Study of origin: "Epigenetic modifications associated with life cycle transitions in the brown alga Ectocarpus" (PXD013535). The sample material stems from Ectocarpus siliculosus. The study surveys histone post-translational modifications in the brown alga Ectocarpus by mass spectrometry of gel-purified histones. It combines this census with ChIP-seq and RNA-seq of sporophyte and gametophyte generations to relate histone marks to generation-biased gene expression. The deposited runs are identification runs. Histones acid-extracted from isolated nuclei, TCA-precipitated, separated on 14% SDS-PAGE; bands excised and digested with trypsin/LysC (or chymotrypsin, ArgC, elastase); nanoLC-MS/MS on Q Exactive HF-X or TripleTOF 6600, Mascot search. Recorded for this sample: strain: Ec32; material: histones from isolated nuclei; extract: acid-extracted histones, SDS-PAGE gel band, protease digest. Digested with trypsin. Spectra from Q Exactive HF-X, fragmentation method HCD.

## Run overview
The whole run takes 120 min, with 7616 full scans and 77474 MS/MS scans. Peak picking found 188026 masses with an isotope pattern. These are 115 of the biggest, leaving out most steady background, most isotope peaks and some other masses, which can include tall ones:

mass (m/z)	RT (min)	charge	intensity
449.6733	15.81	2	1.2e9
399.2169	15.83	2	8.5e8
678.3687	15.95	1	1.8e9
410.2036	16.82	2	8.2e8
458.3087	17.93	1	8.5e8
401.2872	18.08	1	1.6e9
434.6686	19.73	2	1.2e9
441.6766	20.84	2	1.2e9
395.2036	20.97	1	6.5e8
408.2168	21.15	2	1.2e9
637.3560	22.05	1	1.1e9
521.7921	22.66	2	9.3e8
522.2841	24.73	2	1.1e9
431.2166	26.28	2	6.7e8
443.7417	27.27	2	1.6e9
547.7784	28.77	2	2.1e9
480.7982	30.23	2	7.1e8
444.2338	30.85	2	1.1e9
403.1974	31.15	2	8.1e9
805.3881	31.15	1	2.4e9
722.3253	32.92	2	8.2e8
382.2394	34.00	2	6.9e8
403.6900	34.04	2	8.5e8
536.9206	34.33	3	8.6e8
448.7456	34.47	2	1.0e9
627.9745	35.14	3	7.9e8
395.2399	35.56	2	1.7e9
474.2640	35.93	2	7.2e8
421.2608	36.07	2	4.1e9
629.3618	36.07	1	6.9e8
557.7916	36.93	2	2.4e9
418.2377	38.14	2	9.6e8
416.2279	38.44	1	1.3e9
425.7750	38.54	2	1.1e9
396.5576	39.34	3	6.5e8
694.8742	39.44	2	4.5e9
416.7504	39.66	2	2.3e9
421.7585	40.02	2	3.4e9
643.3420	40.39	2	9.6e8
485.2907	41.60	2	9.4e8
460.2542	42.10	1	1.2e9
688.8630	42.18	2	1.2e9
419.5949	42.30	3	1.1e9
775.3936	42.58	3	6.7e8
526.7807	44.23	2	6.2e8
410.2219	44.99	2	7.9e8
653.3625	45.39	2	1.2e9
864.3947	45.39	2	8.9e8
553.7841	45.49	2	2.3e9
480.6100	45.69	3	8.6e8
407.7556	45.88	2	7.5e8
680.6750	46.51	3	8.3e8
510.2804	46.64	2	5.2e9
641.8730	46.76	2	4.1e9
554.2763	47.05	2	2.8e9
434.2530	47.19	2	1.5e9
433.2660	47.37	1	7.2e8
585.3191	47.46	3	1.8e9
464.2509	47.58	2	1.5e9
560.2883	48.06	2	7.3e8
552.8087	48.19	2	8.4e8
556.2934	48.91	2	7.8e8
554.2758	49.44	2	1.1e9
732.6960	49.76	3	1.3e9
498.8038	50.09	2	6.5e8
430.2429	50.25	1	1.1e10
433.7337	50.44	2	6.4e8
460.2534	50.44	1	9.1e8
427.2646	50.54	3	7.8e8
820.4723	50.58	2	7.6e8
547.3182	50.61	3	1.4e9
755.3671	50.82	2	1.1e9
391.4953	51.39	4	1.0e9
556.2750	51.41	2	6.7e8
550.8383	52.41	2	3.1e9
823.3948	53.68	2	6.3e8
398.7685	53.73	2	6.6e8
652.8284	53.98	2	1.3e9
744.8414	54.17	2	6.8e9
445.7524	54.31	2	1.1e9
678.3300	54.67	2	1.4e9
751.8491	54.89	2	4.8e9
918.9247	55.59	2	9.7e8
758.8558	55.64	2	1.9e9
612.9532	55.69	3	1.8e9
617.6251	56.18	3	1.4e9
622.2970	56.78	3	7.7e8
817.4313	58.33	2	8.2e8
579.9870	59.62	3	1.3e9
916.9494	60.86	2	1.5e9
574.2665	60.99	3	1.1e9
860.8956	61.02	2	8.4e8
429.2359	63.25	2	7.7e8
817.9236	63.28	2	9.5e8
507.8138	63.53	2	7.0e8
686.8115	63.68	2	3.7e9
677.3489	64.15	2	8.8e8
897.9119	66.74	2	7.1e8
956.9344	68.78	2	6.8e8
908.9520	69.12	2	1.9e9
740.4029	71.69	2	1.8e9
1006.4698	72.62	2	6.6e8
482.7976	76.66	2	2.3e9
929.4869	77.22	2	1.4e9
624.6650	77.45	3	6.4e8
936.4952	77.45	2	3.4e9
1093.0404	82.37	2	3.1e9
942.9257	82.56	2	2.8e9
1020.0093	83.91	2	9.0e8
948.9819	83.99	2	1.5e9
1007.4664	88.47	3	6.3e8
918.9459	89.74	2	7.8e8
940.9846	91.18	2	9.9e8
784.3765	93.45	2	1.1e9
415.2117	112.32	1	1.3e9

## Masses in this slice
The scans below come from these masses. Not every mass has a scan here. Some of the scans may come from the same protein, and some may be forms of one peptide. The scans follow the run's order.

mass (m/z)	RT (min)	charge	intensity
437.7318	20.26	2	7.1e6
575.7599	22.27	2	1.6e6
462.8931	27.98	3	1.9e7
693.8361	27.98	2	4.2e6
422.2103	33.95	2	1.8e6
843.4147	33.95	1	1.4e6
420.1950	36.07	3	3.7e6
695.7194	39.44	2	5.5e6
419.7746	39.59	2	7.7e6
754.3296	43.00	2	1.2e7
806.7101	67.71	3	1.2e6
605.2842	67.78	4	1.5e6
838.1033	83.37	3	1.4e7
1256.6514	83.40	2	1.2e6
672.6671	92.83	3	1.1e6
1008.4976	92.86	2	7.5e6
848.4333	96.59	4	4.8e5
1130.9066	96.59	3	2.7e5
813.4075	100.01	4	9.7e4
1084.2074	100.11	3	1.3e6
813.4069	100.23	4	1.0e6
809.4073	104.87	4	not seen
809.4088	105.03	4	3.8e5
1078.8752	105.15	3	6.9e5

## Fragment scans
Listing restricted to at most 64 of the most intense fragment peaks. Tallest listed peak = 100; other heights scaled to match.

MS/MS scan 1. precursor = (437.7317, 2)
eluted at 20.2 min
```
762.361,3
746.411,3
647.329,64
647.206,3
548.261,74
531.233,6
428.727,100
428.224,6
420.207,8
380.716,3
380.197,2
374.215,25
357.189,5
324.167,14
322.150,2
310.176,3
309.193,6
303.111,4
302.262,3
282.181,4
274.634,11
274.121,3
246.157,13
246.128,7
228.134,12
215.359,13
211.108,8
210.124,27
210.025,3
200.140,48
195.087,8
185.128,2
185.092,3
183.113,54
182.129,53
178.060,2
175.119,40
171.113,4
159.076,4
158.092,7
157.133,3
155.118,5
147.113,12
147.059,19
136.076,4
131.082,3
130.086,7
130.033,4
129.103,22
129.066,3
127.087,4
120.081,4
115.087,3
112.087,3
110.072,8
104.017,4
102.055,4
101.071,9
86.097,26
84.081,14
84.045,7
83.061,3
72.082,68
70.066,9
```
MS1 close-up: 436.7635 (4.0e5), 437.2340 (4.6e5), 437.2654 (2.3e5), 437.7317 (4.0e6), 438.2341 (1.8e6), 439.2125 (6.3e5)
Best match: QVVC[+71.0371]QAR 0.90
Protein: Delta-aminolevulinic acid dehydratase (ALAD, D8LEC7)
Annotated peaks: 72.082 imm V, 84.045 imm Q-NH3, 101.071 a(1), 112.087 imm R-NH3, 158.092 y(1)-NH3, 175.119 y(1), 200.140 a(2), 210.124 b(2)-H2O, 211.108 b(2)-NH3, 228.134 b(2), 246.128 int VC[+71.0371]-CO, 246.157 y(2), 274.121 int VC[+71.0371], 274.634 y(4)++, 303.111 int C[+71.0371]Q, 309.193 b(3)-H2O, 310.176 b(3)-NH3, 324.167 y(5)++, 357.189 y(3)-NH3, 374.215 y(3), 428.727 parent-H2O++, 531.233 y(4)-NH3, 548.261 y(4), 647.329 y(5)

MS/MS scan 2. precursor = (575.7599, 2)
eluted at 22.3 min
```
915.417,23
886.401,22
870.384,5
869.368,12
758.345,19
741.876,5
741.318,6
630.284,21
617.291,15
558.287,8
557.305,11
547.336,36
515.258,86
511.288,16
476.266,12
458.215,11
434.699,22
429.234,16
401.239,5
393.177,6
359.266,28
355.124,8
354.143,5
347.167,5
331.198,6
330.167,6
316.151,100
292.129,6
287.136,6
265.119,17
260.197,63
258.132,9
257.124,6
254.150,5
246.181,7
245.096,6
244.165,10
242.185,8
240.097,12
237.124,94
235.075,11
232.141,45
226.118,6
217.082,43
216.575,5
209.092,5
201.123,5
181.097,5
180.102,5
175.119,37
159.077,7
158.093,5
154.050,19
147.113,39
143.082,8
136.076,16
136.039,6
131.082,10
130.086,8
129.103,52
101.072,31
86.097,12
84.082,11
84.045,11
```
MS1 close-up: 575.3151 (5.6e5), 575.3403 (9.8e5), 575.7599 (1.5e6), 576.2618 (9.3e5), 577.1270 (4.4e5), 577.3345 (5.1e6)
Best match: TYQQDPAN[+0.9840]GR 0.99
Protein: Delta-aminolevulinic acid dehydratase (ALAD, D8LEC7)
Annotated peaks: 84.045 imm Q-NH3, 101.072 imm Q, 136.076 imm Y, 158.093 y(1)-NH3, 175.119 y(1), 232.141 y(2), 237.124 a(2), 258.132 y(5)++, 265.119 b(2), 347.167 y(3), 393.177 b(3), 434.699 y(8)-H2O++, 515.258 y(5), 630.284 y(6), 741.318 y(7)-NH3, 758.345 y(7), 869.368 y(8)-NH3, 886.401 y(8)

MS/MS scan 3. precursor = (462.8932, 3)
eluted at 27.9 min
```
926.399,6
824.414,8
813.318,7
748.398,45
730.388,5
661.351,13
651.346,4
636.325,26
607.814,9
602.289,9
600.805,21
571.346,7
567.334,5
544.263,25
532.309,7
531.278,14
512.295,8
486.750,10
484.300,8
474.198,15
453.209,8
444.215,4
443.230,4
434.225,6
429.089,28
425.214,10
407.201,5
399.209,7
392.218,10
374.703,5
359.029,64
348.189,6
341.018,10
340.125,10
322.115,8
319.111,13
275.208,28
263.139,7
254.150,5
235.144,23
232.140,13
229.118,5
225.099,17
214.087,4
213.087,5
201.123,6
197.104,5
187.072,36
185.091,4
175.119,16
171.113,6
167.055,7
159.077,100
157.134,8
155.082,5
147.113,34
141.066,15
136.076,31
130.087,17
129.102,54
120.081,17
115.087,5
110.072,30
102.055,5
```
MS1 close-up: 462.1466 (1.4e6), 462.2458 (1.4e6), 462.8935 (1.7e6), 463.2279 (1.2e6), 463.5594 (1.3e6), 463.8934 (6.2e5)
Best match: DALDSHPGFGDKK 0.99
Protein: Delta-aminolevulinic acid dehydratase (ALAD, D8LEC7)
Annotated peaks: 110.072 imm H, 120.081 imm F, 129.102 y(1)-H2O, 130.087 y(1)-NH3, 147.113 y(1), 155.082 int PG, 159.077 a(2), 187.072 b(2), 197.104 int SH-CO, 201.123 int LD-CO, 225.099 int SH, 229.118 int LD, 275.208 y(2), 322.115 int DSH-H2O, 340.125 int DSH, 374.703 y(7)++, 434.225 y(8)-H2O++, 443.230 y(8)++, 453.209 int LDSH, 474.198 int PGFGD, 486.750 y(9)++, 544.263 y(10)++, 600.805 y(11)++, 602.289 int PGFGDK, 636.325 y(12)++, 651.346 y(6), 730.388 y(7)-H2O, 748.398 y(7)
Likely co-fragmented peptide: VYEALSNK (2+, m/z 462.24): 263.139 b(2), 348.189 y(3), 532.309 y(5), 661.351 y(6), 824.414 y(7)

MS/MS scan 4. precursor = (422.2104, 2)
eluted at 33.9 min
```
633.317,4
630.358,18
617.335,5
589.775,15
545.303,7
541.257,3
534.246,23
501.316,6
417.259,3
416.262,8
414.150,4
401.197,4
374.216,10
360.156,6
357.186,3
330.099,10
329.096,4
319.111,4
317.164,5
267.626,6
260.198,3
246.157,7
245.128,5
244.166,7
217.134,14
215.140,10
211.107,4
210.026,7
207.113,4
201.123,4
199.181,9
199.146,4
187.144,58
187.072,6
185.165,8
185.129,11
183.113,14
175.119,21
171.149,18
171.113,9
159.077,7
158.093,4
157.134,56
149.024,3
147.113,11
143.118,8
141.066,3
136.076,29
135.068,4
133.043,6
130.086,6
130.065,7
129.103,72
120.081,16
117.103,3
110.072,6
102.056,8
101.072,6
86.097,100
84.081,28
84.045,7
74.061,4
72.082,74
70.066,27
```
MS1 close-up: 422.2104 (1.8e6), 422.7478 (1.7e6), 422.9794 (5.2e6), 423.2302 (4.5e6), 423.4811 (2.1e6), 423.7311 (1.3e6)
Compared with scan 1, the neutral mass is about 31.04 Da lighter. The peaks in common include that scan's y(1), y(2) and y(3).
Best match: [-17.0265]-QVVC[+57.0215]QAR 0.99
Protein: Delta-aminolevulinic acid dehydratase (ALAD, D8LEC7)
Annotated peaks: 72.082 imm V, 84.045 a(1), 101.072 imm Q, 133.043 imm C(cam), 158.093 y(1)-NH3, 175.119 y(1), 183.113 a(2), 211.107 b(2), 246.157 y(2), 267.626 y(4)++, 317.164 y(5)++, 357.186 y(3)-NH3, 374.216 y(3), 534.246 y(4), 633.317 y(5)

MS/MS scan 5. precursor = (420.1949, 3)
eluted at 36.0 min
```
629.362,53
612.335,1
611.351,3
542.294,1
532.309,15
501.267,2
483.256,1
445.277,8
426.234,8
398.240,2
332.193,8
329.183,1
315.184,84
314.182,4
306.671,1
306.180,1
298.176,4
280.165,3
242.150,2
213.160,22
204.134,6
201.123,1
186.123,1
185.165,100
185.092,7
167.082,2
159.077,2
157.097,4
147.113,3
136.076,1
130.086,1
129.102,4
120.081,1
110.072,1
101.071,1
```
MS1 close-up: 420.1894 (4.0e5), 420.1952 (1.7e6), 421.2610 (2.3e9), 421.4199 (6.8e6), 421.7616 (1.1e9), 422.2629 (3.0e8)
Best match: DALDSHPGFGDK 0.60; other 0.40
Protein: Delta-aminolevulinic acid dehydratase (ALAD, D8LEC7), if the peptide is right
Annotated peaks: 110.072 imm H, 120.081 imm F, 129.102 y(1)-H2O, 130.086 y(1)-NH3, 147.113 y(1), 159.077 a(2)

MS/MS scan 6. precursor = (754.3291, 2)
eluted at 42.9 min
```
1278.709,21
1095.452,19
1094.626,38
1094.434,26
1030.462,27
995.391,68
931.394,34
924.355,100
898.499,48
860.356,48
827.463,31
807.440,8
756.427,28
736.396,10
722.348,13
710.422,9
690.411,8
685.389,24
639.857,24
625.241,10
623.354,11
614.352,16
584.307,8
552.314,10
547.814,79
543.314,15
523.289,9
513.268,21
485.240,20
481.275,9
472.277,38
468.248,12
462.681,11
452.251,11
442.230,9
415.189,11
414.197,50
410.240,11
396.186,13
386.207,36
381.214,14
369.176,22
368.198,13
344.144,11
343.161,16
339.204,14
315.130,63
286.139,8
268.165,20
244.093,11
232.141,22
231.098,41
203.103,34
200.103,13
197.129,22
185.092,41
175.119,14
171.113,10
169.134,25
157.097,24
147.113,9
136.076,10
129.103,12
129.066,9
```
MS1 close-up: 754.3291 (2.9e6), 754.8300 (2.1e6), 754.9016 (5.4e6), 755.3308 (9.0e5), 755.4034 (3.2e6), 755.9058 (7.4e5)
Best match: AGADVVAPSDMM[+15.9949]DGR 0.50; AGADVVAPSDM[+15.9949]MDGR 0.50
Protein: Delta-aminolevulinic acid dehydratase (ALAD, D8LEC7)
Annotated peaks, assuming the first: 129.066 b(2), 175.119 y(1), 200.103 b(3), 232.141 y(2), 244.093 int GAD, 268.165 int VAP, 286.139 int ADV, 315.130 b(4), 343.161 int GADV, 386.207 a(5), 396.186 b(5)-H2O, 414.197 b(5), 462.681 y(8)++, 513.268 b(6), 584.307 b(7), 625.241 y(5), 860.356 y(8)-CH4SO, 924.355 y(8), 931.394 y(9)-CH4SO, 995.391 y(9), 1030.462 y(10)-CH4SO

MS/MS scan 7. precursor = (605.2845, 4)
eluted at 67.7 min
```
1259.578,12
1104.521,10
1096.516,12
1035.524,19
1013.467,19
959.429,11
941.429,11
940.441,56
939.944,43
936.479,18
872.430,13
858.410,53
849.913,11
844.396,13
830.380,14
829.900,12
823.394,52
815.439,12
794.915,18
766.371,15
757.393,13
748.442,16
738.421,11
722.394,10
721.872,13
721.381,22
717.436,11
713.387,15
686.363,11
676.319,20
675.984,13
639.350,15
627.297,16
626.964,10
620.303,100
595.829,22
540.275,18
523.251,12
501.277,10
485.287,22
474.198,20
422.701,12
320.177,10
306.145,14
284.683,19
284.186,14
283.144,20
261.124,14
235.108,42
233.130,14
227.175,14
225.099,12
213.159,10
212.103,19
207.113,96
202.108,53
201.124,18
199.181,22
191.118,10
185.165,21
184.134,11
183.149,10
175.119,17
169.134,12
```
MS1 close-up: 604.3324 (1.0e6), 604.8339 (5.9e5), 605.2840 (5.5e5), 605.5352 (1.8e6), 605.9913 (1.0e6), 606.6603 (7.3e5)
Best match: YASAFYGPFRDALDSHPGFGDK 0.90
Protein: Delta-aminolevulinic acid dehydratase (ALAD, D8LEC7)
Annotated peaks: 207.113 a(2), 235.108 b(2), 306.145 int SAF, 422.701 y(8)++, 474.198 int PGFGD, 523.251 y(5), 620.303 y(6), 626.964 y(17)+++, 627.297 y(17)+++ isotope, 675.984 y(18)+++, 676.319 y(18)+++ isotope, 829.900 y(15)++, 844.396 y(8), 858.410 y(16)++, 939.944 y(17)++, 940.441 y(17)++ isotope, 959.429 y(9), 1013.467 y(18)++

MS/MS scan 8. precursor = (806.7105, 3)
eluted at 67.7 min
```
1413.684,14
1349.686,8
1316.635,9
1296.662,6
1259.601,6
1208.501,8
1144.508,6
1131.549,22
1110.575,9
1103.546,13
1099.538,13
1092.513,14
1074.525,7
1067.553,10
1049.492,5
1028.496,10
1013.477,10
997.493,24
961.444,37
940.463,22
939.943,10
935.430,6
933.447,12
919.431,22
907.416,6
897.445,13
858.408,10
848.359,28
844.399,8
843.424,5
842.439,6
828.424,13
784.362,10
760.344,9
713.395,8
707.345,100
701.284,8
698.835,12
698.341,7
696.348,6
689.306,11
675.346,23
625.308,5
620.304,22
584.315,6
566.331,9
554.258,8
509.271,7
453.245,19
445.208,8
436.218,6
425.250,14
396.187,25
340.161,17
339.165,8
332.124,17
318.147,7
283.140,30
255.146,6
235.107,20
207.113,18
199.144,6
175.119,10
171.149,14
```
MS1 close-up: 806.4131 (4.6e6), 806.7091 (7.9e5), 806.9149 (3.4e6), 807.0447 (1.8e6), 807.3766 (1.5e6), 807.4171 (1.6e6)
The same neutral mass as scan 7, in a different charge state and at about the same time. The peaks in common include scan 7's b(2), y(6), y(8), y(16)++, y(17)++ and y(18)++.
Best match: YASAFYGPFRDALDSHPGFGDK 0.90
Protein: Delta-aminolevulinic acid dehydratase (ALAD, D8LEC7)
Annotated peaks: 207.113 a(2), 235.107 b(2), 620.304 y(6), 698.835 y(13)-H2O++, 844.399 y(8), 858.408 y(16)++, 939.943 y(17)++, 1013.477 y(18)++, 1092.513 y(20)++
Likely co-fragmented peptide: VVPGQGIIFM[+15.9949]SYER (2+, m/z 806.41): 175.119 y(1), 199.144 b(2), 554.258 y(4), 848.359 y(6), 961.444 y(7), 1074.525 y(8), 1131.549 y(9), 1259.601 y(10), 1316.635 y(11), 1413.684 y(12)

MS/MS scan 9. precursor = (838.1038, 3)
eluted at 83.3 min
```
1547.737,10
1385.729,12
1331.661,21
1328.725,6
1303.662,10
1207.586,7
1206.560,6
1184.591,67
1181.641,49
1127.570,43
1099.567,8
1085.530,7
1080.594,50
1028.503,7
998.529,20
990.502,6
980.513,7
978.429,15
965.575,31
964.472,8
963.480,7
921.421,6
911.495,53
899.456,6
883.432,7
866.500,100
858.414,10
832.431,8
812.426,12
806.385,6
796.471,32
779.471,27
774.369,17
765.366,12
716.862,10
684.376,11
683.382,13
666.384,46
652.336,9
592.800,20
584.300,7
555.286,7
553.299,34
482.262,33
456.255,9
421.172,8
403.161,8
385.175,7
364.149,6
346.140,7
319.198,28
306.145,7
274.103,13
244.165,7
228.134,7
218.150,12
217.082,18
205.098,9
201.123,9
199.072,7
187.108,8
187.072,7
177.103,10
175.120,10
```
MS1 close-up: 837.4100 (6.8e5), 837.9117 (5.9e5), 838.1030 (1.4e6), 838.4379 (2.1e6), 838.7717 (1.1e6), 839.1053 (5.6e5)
Best match: VGAIRDALDSEGFTDVSILAYTAK 0.99
Protein: Delta-aminolevulinic acid dehydratase (ALAD, D8LEC7)
Annotated peaks: 177.103 int GF-CO, 187.072 int DA, 187.108 int VS, 199.072 int SE-H2O, 201.123 y(2)-NH3, 205.098 int GF, 217.082 int SE, 218.150 y(2), 228.134 b(3), 274.103 int SEG, 306.145 int GFT, 319.198 y(3), 346.140 int FTD-H2O, 364.149 int FTD, 421.172 int SEGF, 456.255 b(9)++, 482.262 y(4), 553.299 y(5), 555.286 b(11)-H2O++, 592.800 b(12)++, 666.384 y(6), 683.382 b(7), 716.862 b(14)++, 765.366 b(15)-H2O++, 774.369 b(15)++, 779.471 y(7), 796.471 b(8), 832.431 parent-NH3+++, 858.414 b(17)-H2O++, 866.500 y(8), 911.495 b(9), 965.575 y(9), 980.513 b(19)++, 998.529 b(10), 1080.594 y(10), 1127.570 b(11), 1181.641 y(11), 1184.591 b(12), 1303.662 a(13), 1331.661 b(13), 1385.729 y(13), 1547.737 b(15)

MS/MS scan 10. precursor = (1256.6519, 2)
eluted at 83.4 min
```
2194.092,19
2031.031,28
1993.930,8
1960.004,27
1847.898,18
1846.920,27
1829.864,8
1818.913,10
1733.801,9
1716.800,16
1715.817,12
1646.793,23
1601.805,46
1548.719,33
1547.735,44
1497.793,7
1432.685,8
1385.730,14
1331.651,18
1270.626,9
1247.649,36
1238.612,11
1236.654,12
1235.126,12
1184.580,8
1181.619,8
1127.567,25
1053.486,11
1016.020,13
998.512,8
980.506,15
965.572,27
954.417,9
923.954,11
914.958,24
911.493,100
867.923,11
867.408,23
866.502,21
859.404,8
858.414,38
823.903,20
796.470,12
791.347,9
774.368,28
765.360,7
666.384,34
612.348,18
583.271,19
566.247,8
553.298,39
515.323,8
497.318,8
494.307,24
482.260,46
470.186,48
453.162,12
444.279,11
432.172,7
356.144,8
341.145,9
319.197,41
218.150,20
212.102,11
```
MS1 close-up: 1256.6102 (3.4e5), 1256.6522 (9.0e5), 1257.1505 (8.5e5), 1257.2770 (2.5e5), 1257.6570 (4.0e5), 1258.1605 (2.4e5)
The same neutral mass as scan 9, in a different charge state and at about the same time. Recurring here: scan 9's y(3), y(4), y(5), y(6), y(8), y(9), y(11) and y(13).
Best match: VGAIRDALDSEGFTDVSILAYTAK 0.99
Protein: Delta-aminolevulinic acid dehydratase (ALAD, D8LEC7)
Annotated peaks: 218.150 y(2), 319.197 y(3), 482.260 y(4), 497.318 b(5), 553.298 y(5), 612.348 b(6), 666.384 y(6), 765.360 b(15)-H2O++, 774.368 b(15)++, 796.470 b(8), 823.903 b(16)++, 858.414 b(17)-H2O++, 866.502 y(8), 867.408 b(17)++, 911.493 b(9), 914.958 b(18)-H2O++, 923.954 b(18)++, 965.572 y(9), 980.506 b(19)++, 998.512 b(10), 1016.020 b(20)++, 1127.567 b(11), 1181.619 y(11), 1184.580 b(12), 1247.649 parent-H2O++, 1331.651 b(13), 1385.730 y(13), 1432.685 b(14), 1547.735 b(15), 1601.805 y(15), 1646.793 b(16), 1715.817 b(17)-H2O, 1716.800 y(16), 1733.801 b(17), 1818.913 a(18), 1829.864 b(18)-NH3, 1846.920 b(18), 1960.004 b(19), 2031.031 b(20), 2194.092 b(21)

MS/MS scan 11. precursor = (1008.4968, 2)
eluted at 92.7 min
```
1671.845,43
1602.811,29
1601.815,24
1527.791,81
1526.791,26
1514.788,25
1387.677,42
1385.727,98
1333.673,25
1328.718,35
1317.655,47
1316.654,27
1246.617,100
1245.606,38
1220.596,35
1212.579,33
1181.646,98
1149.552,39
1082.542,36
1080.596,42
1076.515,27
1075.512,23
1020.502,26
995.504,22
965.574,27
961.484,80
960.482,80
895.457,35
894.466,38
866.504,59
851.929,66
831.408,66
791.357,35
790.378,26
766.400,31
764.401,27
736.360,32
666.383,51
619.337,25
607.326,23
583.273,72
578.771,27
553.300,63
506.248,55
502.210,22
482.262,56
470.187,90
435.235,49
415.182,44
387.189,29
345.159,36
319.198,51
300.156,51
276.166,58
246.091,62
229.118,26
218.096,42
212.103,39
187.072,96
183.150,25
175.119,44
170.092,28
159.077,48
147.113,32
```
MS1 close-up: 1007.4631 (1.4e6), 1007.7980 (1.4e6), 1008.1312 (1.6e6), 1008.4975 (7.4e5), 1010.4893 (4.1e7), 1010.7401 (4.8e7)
Against scan 10, the neutral mass is about 496.31 Da lighter. Recurring here: that scan's y(4), y(5), y(6), y(8), y(9), y(11), y(13) and y(15). Shifted by that mass: scan 10's b(8) to 300.156 (b(3) here), b(9) to 415.182 (b(4) here), b(10) to 502.210 (b(5) here).
Best match: DALDSEGFTDVSILAYTAK 0.99
Protein: Delta-aminolevulinic acid dehydratase (ALAD, D8LEC7)
Annotated peaks: 147.113 y(1), 159.077 a(2), 187.072 b(2), 300.156 b(3), 319.198 y(3), 387.189 a(4), 415.182 b(4), 482.262 y(4), 502.210 b(5), 553.300 y(5), 666.383 y(6), 866.504 y(8), 965.574 y(9), 1080.596 y(10), 1181.646 y(11), 1328.718 y(12), 1385.727 y(13), 1514.788 y(14), 1601.815 y(15), 1602.811 y(15) isotope
Likely co-fragmented peptide: LLDQDTVTSEELSLM[+15.9949]IAENGIETAPYR (3+, m/z 1008.83): 175.119 y(1), 435.235 y(3), 607.326 y(5), 736.360 y(6), 1149.552 y(10), 1220.596 y(11), 1333.673 y(12)

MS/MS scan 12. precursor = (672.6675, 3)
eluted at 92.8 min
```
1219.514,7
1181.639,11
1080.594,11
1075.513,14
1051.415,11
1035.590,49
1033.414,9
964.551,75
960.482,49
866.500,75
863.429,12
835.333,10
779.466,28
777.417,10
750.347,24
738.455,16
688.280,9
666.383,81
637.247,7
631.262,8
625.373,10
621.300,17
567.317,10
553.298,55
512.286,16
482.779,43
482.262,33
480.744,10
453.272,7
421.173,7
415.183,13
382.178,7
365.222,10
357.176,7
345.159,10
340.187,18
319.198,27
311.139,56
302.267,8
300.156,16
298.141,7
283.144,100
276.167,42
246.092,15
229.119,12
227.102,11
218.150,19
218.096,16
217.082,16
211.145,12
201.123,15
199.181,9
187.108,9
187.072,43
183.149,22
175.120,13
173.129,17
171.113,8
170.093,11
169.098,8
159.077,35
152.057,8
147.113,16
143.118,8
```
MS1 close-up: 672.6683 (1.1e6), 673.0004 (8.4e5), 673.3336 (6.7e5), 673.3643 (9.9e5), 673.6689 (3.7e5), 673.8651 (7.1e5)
The same neutral mass as scan 11, in a different charge state and at about the same time. The peaks in common include scan 11's y(1), y(3), y(4), y(5), y(6), y(8), y(10) and y(11).
Best match: DALDSEGFTDVSILAYTAK 0.99
Protein: Delta-aminolevulinic acid dehydratase (ALAD, D8LEC7)
Annotated peaks: 147.113 y(1), 159.077 a(2), 187.072 b(2), 201.123 y(2)-NH3, 218.150 y(2), 300.156 b(3), 319.198 y(3), 415.183 b(4), 421.173 int SEGF, 482.262 y(4), 553.298 y(5), 631.262 b(6), 666.383 y(6), 688.280 b(7), 779.466 y(7), 866.500 y(8), 1033.414 b(10)-H2O, 1051.415 b(10), 1080.594 y(10), 1181.639 y(11), 1219.514 b(12)-H2O

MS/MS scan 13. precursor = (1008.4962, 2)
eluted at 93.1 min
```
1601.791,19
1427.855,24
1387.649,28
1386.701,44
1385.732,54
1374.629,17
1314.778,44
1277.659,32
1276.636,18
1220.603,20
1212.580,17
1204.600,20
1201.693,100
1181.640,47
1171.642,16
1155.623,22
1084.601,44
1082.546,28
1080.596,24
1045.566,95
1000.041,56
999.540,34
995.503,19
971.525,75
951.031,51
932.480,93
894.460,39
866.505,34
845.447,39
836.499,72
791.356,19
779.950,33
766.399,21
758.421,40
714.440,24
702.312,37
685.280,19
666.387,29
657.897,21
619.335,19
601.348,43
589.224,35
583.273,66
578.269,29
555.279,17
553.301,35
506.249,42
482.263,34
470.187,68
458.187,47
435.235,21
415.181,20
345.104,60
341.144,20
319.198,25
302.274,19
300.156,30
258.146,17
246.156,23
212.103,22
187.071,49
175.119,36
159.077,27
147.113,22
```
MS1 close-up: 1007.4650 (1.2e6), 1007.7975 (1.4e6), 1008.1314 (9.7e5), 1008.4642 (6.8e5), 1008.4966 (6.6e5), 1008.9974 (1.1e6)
The same precursor as scan 11 and at about the same time. Recurring here: scan 11's y(4), y(5), y(6), y(8), y(10), y(11), y(13) and y(15).
Best match: DALDSEGFTDVSILAYTAK 0.99
Protein: Delta-aminolevulinic acid dehydratase (ALAD, D8LEC7)
Annotated peaks: 147.113 y(1), 159.077 a(2), 187.071 b(2), 300.156 b(3), 319.198 y(3), 415.181 b(4), 482.263 y(4), 553.301 y(5), 666.387 y(6), 866.505 y(8), 1080.596 y(10), 1181.640 y(11), 1385.732 y(13), 1601.791 y(15)

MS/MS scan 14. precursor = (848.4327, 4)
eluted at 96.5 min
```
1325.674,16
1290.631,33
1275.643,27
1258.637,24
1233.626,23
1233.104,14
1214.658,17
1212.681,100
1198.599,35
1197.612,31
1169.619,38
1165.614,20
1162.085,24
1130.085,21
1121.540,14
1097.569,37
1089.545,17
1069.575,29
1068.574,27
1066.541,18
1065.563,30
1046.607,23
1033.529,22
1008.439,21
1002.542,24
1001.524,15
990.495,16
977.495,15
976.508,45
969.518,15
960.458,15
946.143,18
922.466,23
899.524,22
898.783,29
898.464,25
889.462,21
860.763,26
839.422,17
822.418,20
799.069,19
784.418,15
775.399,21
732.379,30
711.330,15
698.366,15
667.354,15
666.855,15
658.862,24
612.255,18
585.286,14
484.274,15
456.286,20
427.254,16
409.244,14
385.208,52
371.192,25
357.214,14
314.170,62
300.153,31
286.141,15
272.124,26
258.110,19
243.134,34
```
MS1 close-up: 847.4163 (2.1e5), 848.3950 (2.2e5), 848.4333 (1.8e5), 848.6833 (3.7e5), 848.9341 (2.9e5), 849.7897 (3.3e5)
Best match: EALLEAALDAAEGADM[+15.9949]LM[+15.9949]VKPGMPYLDVIRR 0.45; EALLEAALDAAEGADMLM[+15.9949]VKPGM[+15.9949]PYLDVIRR 0.25; EALLEAALDAAEGADM[+15.9949]LMVKPGM[+15.9949]PYLDVIRR 0.20
Protein: Delta-aminolevulinic acid dehydratase (ALAD, D8LEC7)
Annotated peaks, assuming the first: 258.110 int DAA, 272.124 int EAA, 300.153 int ALD, 314.170 b(3), 371.192 int AALD, 385.208 int LEAA, 409.244 b(4)-H2O, 427.254 b(4), 658.862 y(11)++, 698.366 b(7), 822.418 y(22)+++, 860.763 y(23)+++, 898.464 y(24)+++, 1033.529 y(17)++, 1065.563 y(19)-CH4SO++, 1068.574 b(11), 1069.575 b(11) isotope, 1097.569 y(19)++, 1130.085 y(20)-CH4SO++, 1162.085 y(20)++, 1197.612 b(12), 1233.104 y(22)++, 1258.637 y(23)-CH4SO++, 1290.631 y(23)++, 1325.674 b(14)

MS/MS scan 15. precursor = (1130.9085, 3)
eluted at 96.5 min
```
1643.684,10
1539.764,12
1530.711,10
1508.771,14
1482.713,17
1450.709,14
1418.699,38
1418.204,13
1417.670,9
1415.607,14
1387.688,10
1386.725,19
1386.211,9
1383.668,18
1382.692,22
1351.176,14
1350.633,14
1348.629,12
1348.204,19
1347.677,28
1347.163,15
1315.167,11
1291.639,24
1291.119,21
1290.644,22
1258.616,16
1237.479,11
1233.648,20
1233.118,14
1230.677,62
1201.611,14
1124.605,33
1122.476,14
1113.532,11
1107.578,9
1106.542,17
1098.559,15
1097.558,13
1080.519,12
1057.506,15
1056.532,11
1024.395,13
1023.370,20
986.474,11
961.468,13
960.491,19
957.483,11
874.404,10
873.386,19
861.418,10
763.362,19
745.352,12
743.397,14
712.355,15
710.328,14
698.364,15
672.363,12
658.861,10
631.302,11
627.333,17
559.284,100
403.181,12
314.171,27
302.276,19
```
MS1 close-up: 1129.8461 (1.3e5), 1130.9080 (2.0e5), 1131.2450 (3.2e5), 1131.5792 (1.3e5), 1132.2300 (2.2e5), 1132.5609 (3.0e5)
Best match: EALLEAALDAAEGADM[+15.9949]LM[+15.9949]VKPGMPYLDVIRR 0.80; other 0.20
Protein: Delta-aminolevulinic acid dehydratase (ALAD, D8LEC7), if the peptide is right
Annotated peaks: 314.171 b(3), 627.333 b(6), 658.861 y(11)++, 698.364 b(7), 1097.558 y(19)++, 1106.542 b(22)-NH3++, 1233.118 y(22)++, 1290.644 y(23)++, 1315.167 y(24)-CH4SO++, 1347.163 y(24)++, 1382.692 y(25)++, 1386.211 y(26)-CH4SO++, 1386.725 y(26)-CH4SO++ isotope, 1418.204 y(26)++, 1418.699 y(26)++ isotope, 1482.713 y(27)++

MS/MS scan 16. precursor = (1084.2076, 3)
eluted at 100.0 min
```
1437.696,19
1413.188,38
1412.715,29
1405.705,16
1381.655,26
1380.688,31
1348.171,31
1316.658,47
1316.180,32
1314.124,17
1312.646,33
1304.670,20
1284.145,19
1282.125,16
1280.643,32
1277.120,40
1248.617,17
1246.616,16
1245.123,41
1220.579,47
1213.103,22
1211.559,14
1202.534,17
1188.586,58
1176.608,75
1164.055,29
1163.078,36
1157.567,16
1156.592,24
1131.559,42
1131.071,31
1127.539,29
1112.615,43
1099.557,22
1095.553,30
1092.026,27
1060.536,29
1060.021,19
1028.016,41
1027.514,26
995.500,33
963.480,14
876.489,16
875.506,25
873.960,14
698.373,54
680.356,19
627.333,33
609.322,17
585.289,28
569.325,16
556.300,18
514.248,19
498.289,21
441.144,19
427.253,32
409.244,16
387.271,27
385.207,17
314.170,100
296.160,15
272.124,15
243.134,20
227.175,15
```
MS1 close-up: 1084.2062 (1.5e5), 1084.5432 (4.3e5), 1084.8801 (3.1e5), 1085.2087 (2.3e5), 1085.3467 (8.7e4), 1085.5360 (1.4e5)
Best match: EALLEAALDAAEGADMLM[+31.9898]VKPGM[+15.9949]PYLDVIR 0.20; EALLEAALDAAEGADM[+31.9898]LMVKPGM[+15.9949]PYLDVIR 0.10; EALLEAALDAAEGADM[+31.9898]LMVKP[+15.9949]GMPYLDVIR 0.05; other 0.65
Protein: Delta-aminolevulinic acid dehydratase (ALAD, D8LEC7), if the peptide is right
Annotated peaks, assuming the first: 227.175 int LL, 243.134 int LE, 272.124 int EAA, 296.160 b(3)-H2O, 314.170 b(3), 385.207 int LEAA, 387.271 y(3), 409.244 b(4)-H2O, 427.253 b(4), 556.300 b(5), 609.322 b(6)-H2O, 627.333 b(6), 680.356 b(7)-H2O, 698.373 b(7), 875.506 y(7), 963.480 y(16)++, 1027.514 y(18)++, 1028.016 y(18)++ isotope, 1092.026 y(19)++, 1095.553 y(20)-CH4SO++, 1112.615 y(10)-CH4SO, 1127.539 y(20)++, 1131.071 y(21)-CH4SO++, 1163.078 y(21)++, 1176.608 y(10), 1188.586 y(22)-CH4SO++, 1211.559 y(22)-H2O++, 1220.579 y(22)++, 1245.123 y(23)-CH4SO++, 1277.120 y(23)++, 1280.643 y(24)-CH4SO++, 1312.646 y(24)++, 1348.171 y(25)++

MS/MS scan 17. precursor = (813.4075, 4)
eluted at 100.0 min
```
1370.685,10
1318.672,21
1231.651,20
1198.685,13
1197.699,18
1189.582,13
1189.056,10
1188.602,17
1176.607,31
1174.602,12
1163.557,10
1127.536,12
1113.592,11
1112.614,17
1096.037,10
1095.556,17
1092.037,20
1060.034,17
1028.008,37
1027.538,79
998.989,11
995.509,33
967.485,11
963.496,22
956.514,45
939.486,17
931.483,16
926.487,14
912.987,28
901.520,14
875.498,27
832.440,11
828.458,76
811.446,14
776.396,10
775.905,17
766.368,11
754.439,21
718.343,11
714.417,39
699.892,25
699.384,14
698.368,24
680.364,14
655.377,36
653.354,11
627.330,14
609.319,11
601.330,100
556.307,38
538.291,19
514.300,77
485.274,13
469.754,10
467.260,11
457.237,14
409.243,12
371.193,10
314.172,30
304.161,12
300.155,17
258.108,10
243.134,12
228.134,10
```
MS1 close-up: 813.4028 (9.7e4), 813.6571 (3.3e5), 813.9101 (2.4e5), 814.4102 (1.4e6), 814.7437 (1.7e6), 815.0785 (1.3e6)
Best match: EALLEAALDAAEGADMLM[+31.9898]VKPGM[+15.9949]PYLDVIR 0.15; EALLEAALDAAEGADM[+31.9898]LMVKPGM[+15.9949]PYLDVIR 0.15; EALLEAALDAAEGADM[+31.9898]LMVKP[+15.9949]GMPYLDVIR 0.05; other 0.65
Protein: Delta-aminolevulinic acid dehydratase (ALAD, D8LEC7), if the peptide is right
Annotated peaks, assuming the first: 258.108 int DAA, 300.155 int ALD, 314.172 b(3), 371.193 int AALD, 409.243 b(4)-H2O, 485.274 y(4)-NH3, 538.291 b(5)-H2O, 556.307 b(5), 609.319 b(6)-H2O, 627.330 b(6), 680.364 b(7)-H2O, 698.368 b(7), 811.446 b(8), 875.498 y(7), 926.487 b(9), 931.483 y(16)-CH4SO++, 963.496 y(16)++, 998.989 y(17)++, 1060.034 y(19)-CH4SO++, 1092.037 y(19)++, 1095.556 y(20)-CH4SO++, 1112.614 y(10)-CH4SO, 1127.536 y(20)++, 1176.607 y(10)

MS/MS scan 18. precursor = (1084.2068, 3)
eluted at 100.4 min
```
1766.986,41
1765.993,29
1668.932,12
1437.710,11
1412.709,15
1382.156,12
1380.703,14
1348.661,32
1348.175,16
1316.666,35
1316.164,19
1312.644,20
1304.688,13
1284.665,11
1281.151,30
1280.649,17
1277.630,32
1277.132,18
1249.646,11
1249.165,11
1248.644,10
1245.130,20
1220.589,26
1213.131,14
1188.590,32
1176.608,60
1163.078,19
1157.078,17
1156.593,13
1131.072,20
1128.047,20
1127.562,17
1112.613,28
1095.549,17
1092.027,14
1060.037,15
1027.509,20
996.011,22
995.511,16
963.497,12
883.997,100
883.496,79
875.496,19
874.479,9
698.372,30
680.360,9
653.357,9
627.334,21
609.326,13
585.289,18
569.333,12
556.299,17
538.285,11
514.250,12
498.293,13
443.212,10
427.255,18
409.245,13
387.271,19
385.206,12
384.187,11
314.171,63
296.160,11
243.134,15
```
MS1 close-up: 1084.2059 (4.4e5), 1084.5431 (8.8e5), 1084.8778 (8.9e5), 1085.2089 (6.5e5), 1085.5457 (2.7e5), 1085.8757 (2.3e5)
Best match: EALLEAALDAAEGADMLM[+31.9898]VKPGM[+15.9949]PYLDVIR 0.40; EALLEAALDAAEGADM[+31.9898]LMVKPGM[+15.9949]PYLDVIR 0.25; EALLEAALDAAEGADM[+31.9898]LMVKP[+15.9949]GMPYLDVIR 0.20
Protein: Delta-aminolevulinic acid dehydratase (ALAD, D8LEC7)
Annotated peaks, assuming the first: 296.160 b(3)-H2O, 314.171 b(3), 385.206 int LEAA, 387.271 y(3), 409.245 b(4)-H2O, 427.255 b(4), 538.285 b(5)-H2O, 556.299 b(5), 609.326 b(6)-H2O, 627.334 b(6), 680.360 b(7)-H2O, 698.372 b(7), 875.496 y(7), 963.497 y(16)++, 995.511 y(18)-CH4SO++, 996.011 y(18)-CH4SO++ isotope, 1027.509 y(18)++, 1060.037 y(19)-CH4SO++, 1092.027 y(19)++, 1095.549 y(20)-CH4SO++, 1112.613 y(10)-CH4SO, 1127.562 y(20)++, 1131.072 y(21)-CH4SO++, 1163.078 y(21)++, 1176.608 y(10), 1188.590 y(22)-CH4SO++, 1220.589 y(22)++, 1245.130 y(23)-CH4SO++, 1277.132 y(23)++, 1277.630 y(23)++ isotope, 1280.649 y(24)-CH4SO++, 1281.151 y(24)-CH4SO++ isotope, 1304.688 y(11), 1312.644 y(24)++, 1316.164 y(25)-CH4SO++, 1316.666 y(25)-CH4SO++ isotope, 1348.175 y(25)++, 1412.709 y(26)++

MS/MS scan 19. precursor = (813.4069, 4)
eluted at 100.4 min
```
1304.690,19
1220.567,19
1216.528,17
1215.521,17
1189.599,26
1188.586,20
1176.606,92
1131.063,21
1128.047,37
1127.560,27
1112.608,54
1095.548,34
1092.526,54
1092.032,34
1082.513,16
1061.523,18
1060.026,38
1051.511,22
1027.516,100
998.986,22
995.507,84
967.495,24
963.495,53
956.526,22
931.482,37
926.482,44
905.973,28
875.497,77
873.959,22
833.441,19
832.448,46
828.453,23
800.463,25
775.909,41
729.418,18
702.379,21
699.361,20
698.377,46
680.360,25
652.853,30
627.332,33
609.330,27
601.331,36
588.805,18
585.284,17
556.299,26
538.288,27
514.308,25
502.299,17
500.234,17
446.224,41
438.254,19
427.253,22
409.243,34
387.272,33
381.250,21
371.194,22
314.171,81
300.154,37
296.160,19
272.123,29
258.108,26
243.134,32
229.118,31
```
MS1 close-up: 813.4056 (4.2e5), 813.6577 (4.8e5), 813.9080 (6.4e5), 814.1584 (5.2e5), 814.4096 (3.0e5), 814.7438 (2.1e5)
Best match: EALLEAALDAAEGADMLM[+31.9898]VKPGM[+15.9949]PYLDVIR 0.30; EALLEAALDAAEGADM[+31.9898]LMVKPGM[+15.9949]PYLDVIR 0.30; EALLEAALDAAEGADM[+31.9898]LMVKP[+15.9949]GMPYLDVIR 0.25
Protein: Delta-aminolevulinic acid dehydratase (ALAD, D8LEC7)
Annotated peaks, assuming the first: 229.118 int LD, 243.134 int LE, 258.108 int DAA, 272.123 int EAA, 296.160 b(3)-H2O, 300.154 int ALD, 314.171 b(3), 371.194 int AALD, 387.272 y(3), 409.243 b(4)-H2O, 427.253 b(4), 438.254 y(7)++, 502.299 y(4), 538.288 b(5)-H2O, 556.299 b(5), 588.805 y(10)++, 609.330 b(6)-H2O, 627.332 b(6), 652.853 y(11)++, 680.360 b(7)-H2O, 698.377 b(7), 702.379 y(12)++, 875.497 y(7), 905.973 y(15)++, 926.482 b(9), 931.482 y(16)-CH4SO++, 963.495 y(16)++, 995.507 y(18)-CH4SO++, 998.986 y(17)++, 1027.516 y(18)++, 1060.026 y(19)-CH4SO++, 1092.032 y(19)++, 1092.526 y(19)++ isotope, 1095.548 y(20)-CH4SO++, 1112.608 y(10)-CH4SO, 1127.560 y(20)++, 1176.606 y(10), 1188.586 y(22)-CH4SO++, 1220.567 y(22)++, 1304.690 y(11)

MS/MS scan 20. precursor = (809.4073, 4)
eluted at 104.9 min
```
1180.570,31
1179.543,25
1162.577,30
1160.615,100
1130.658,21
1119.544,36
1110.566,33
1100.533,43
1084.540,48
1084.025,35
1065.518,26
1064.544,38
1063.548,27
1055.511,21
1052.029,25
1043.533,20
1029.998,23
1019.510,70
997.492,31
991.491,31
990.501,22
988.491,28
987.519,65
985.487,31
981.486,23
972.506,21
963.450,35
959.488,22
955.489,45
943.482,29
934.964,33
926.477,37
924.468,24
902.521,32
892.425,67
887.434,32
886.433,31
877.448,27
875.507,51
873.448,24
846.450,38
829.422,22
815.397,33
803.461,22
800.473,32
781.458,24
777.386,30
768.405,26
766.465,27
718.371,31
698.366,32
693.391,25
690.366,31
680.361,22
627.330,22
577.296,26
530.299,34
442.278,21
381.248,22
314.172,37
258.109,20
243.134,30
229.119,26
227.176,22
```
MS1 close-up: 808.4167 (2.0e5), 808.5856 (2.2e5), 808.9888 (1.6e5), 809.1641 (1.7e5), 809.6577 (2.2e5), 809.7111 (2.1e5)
Best match: EALLEAALDAAEGADM[+15.9949]LM[+15.9949]VKPGMPYLDVIR 0.90
Protein: Delta-aminolevulinic acid dehydratase (ALAD, D8LEC7)
Annotated peaks: 258.109 int DAA, 314.172 b(3), 627.330 b(6), 680.361 b(7)-H2O, 698.366 b(7), 875.507 y(7), 926.477 b(9), 955.489 y(16)++, 1019.510 y(18)++, 1052.029 y(19)-CH4SO++, 1063.548 y(9), 1084.025 y(19)++, 1110.566 y(20)-H2O++, 1119.544 y(20)++, 1160.615 y(10), 1180.570 b(23)++

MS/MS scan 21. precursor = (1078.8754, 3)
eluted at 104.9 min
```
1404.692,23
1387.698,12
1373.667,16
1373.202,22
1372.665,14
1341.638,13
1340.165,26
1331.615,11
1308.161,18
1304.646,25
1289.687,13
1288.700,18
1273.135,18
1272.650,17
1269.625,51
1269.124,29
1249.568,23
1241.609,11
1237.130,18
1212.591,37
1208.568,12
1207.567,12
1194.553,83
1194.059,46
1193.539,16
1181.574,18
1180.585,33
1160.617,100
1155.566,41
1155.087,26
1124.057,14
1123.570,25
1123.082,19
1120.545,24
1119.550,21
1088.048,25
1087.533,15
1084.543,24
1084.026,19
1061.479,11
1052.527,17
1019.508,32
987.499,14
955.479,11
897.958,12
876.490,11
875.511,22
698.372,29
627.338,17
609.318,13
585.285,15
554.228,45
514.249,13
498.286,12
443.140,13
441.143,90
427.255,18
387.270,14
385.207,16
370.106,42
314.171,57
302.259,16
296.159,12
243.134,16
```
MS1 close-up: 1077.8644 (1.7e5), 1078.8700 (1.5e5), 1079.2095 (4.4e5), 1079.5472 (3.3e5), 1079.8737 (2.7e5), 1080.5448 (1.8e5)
The same neutral mass as scan 20, in a different charge state and at about the same time. The peaks in common include scan 20's b(7), b(23)++, y(7), y(10), y(16)++, y(18)++, y(19)++ and y(20)++.
Best match: EALLEAALDAAEGADM[+15.9949]LM[+15.9949]VKPGMPYLDVIR 0.99
Protein: Delta-aminolevulinic acid dehydratase (ALAD, D8LEC7)
Annotated peaks: 296.159 b(3)-H2O, 314.171 b(3), 385.207 int LEAA, 387.270 y(3), 427.255 b(4), 609.318 b(6)-H2O, 627.338 b(6), 698.372 b(7), 875.511 y(7), 897.958 y(15)++, 955.479 y(16)++, 1019.508 y(18)++, 1084.026 y(19)++, 1119.550 y(20)++, 1155.087 y(21)++, 1160.617 y(10), 1180.585 b(23)++, 1212.591 y(22)++, 1237.130 y(23)-CH4SO++, 1269.124 y(23)++, 1269.625 y(23)++ isotope, 1272.650 y(24)-CH4SO++, 1288.700 y(11), 1304.646 y(24)++, 1308.161 y(25)-CH4SO++, 1340.165 y(25)++, 1404.692 y(26)++

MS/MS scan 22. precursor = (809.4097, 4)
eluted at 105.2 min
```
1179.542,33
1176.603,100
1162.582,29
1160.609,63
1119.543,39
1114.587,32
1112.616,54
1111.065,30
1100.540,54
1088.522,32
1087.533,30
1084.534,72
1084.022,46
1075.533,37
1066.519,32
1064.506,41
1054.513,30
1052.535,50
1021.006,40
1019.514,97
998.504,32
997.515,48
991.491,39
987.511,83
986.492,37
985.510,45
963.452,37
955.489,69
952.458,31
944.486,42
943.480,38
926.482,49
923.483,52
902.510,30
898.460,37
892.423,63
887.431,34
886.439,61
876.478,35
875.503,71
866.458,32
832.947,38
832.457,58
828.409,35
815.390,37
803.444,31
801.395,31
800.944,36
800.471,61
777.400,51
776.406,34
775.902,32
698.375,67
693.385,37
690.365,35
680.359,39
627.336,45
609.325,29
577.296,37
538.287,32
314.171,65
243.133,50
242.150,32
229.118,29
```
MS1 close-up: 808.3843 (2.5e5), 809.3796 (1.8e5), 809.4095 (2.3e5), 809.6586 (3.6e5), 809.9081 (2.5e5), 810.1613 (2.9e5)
The same neutral mass as scan 21, in a different charge state and at about the same time. A modification may sit on another residue here, which would move the fragments between the two sites. Recurring here: scan 21's b(3), b(6), b(7), y(7), y(16)++, y(18)++, y(19)++ and y(20)++.
Best match: EALLEAALDAAEGADMLM[+15.9949]VKPGM[+15.9949]PYLDVIR 0.85; other 0.15
Protein: Delta-aminolevulinic acid dehydratase (ALAD, D8LEC7)
Annotated peaks: 314.171 b(3), 538.287 b(5)-H2O, 609.325 b(6)-H2O, 627.336 b(6), 680.359 b(7)-H2O, 693.385 y(12)-H2O++, 698.375 b(7), 775.902 y(13)++, 776.406 y(13)++ isotope, 832.457 y(14)++, 875.503 y(7), 923.483 y(16)-CH4SO++, 926.482 b(9), 955.489 y(16)++, 987.511 y(18)-CH4SO++, 997.515 b(10), 1019.514 y(18)++, 1021.006 b(20)-H2O++, 1075.533 y(19)-NH3++, 1084.022 y(19)++, 1112.616 y(10)-CH4SO, 1119.543 y(20)++, 1176.603 y(10)

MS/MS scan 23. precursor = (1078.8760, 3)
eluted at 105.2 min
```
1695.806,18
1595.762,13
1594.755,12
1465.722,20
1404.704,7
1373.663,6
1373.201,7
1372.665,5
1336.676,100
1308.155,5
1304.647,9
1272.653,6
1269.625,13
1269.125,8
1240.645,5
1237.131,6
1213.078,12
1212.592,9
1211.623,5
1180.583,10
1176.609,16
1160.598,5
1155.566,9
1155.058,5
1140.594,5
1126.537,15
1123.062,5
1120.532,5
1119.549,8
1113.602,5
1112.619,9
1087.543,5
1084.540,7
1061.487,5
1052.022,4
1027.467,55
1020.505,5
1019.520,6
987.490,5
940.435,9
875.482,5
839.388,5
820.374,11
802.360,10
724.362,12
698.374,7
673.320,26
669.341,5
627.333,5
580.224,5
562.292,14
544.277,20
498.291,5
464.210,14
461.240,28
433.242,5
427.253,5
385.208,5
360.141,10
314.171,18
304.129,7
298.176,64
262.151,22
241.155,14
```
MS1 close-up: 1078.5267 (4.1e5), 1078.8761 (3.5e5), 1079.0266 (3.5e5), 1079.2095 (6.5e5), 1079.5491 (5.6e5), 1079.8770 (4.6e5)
Same precursor as scan 21 and at about the same time. A modification may sit on another residue here, which would move the fragments between the two sites. Recurring here: that scan's b(7), b(23)++, y(18)++, y(20)++, y(22)++, y(23)++, y(24)++ and y(26)++.
Best match: EALLEAALDAAEGADMLM[+15.9949]VKPGM[+15.9949]PYLDVIR 0.55; EALLEAALDAAEGADM[+15.9949]LMVKPGM[+15.9949]PYLDVIR 0.30; other 0.15
Protein: Delta-aminolevulinic acid dehydratase (ALAD, D8LEC7)
Annotated peaks, assuming the first: 314.171 b(3), 427.253 b(4), 627.333 b(6), 698.374 b(7), 875.482 y(7), 1019.520 y(18)++, 1119.549 y(20)++, 1155.058 y(21)++, 1155.566 y(21)++ isotope, 1176.609 y(10), 1180.583 b(23)++, 1212.592 y(22)++, 1237.131 y(23)-CH4SO++, 1269.125 y(23)++, 1269.625 y(23)++ isotope, 1272.653 y(24)-CH4SO++, 1304.647 y(24)++, 1404.704 y(26)++, 1465.722 b(28)-NH3++

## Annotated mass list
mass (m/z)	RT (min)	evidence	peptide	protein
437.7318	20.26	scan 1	QVVC[+71.0371]QAR	ALAD
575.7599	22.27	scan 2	TYQQDPAN[+0.9840]GR	ALAD
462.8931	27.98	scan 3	DALDSHPGFGDKK	ALAD
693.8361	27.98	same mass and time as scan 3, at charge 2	DALDSHPGFGDKK	ALAD
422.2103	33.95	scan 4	[-17.0265]-QVVC[+57.0215]QAR	ALAD
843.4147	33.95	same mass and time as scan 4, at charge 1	[-17.0265]-QVVC[+57.0215]QAR	ALAD
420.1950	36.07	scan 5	DALDSHPGFGDK (uncertain)	ALAD, if the peptide is right
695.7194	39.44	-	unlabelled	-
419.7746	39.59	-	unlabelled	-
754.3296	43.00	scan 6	AGADVVAPSDMM[+15.9949]DGR (site uncertain)	ALAD
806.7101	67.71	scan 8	YASAFYGPFRDALDSHPGFGDK	ALAD
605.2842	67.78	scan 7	YASAFYGPFRDALDSHPGFGDK	ALAD
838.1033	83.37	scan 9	VGAIRDALDSEGFTDVSILAYTAK	ALAD
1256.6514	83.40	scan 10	VGAIRDALDSEGFTDVSILAYTAK	ALAD
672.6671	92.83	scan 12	DALDSEGFTDVSILAYTAK	ALAD
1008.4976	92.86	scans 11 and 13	DALDSEGFTDVSILAYTAK	ALAD
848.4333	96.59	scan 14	EALLEAALDAAEGADM[+15.9949]LM[+15.9949]VKPGMPYLDVIRR (site uncertain)	ALAD
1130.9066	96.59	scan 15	EALLEAALDAAEGADM[+15.9949]LM[+15.9949]VKPGMPYLDVIRR (uncertain)	ALAD, if the peptide is right
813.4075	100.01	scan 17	EALLEAALDAAEGADMLM[+31.9898]VKPGM[+15.9949]PYLDVIR (only a guess)	ALAD, if the peptide is right
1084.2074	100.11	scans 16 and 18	EALLEAALDAAEGADMLM[+31.9898]VKPGM[+15.9949]PYLDVIR (site uncertain)	ALAD
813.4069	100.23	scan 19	EALLEAALDAAEGADMLM[+31.9898]VKPGM[+15.9949]PYLDVIR (site uncertain)	ALAD
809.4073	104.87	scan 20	EALLEAALDAAEGADM[+15.9949]LM[+15.9949]VKPGMPYLDVIR	ALAD
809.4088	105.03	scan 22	EALLEAALDAAEGADMLM[+15.9949]VKPGM[+15.9949]PYLDVIR	ALAD
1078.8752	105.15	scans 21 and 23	EALLEAALDAAEGADM[+15.9949]LM[+15.9949]VKPGMPYLDVIR	ALAD

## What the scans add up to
- Scans 1, 2, 3, 4, 6, 7, 8, 9, 10, 11, 12, 13, 14, 18, 19, 20, 21, 22 and 23: 9 peptides of Delta-aminolevulinic acid dehydratase (ALAD, D8LEC7). These scans cover residues 234-343 of its 412 residues. Scans 5, 15, 16 and 17 may belong here too.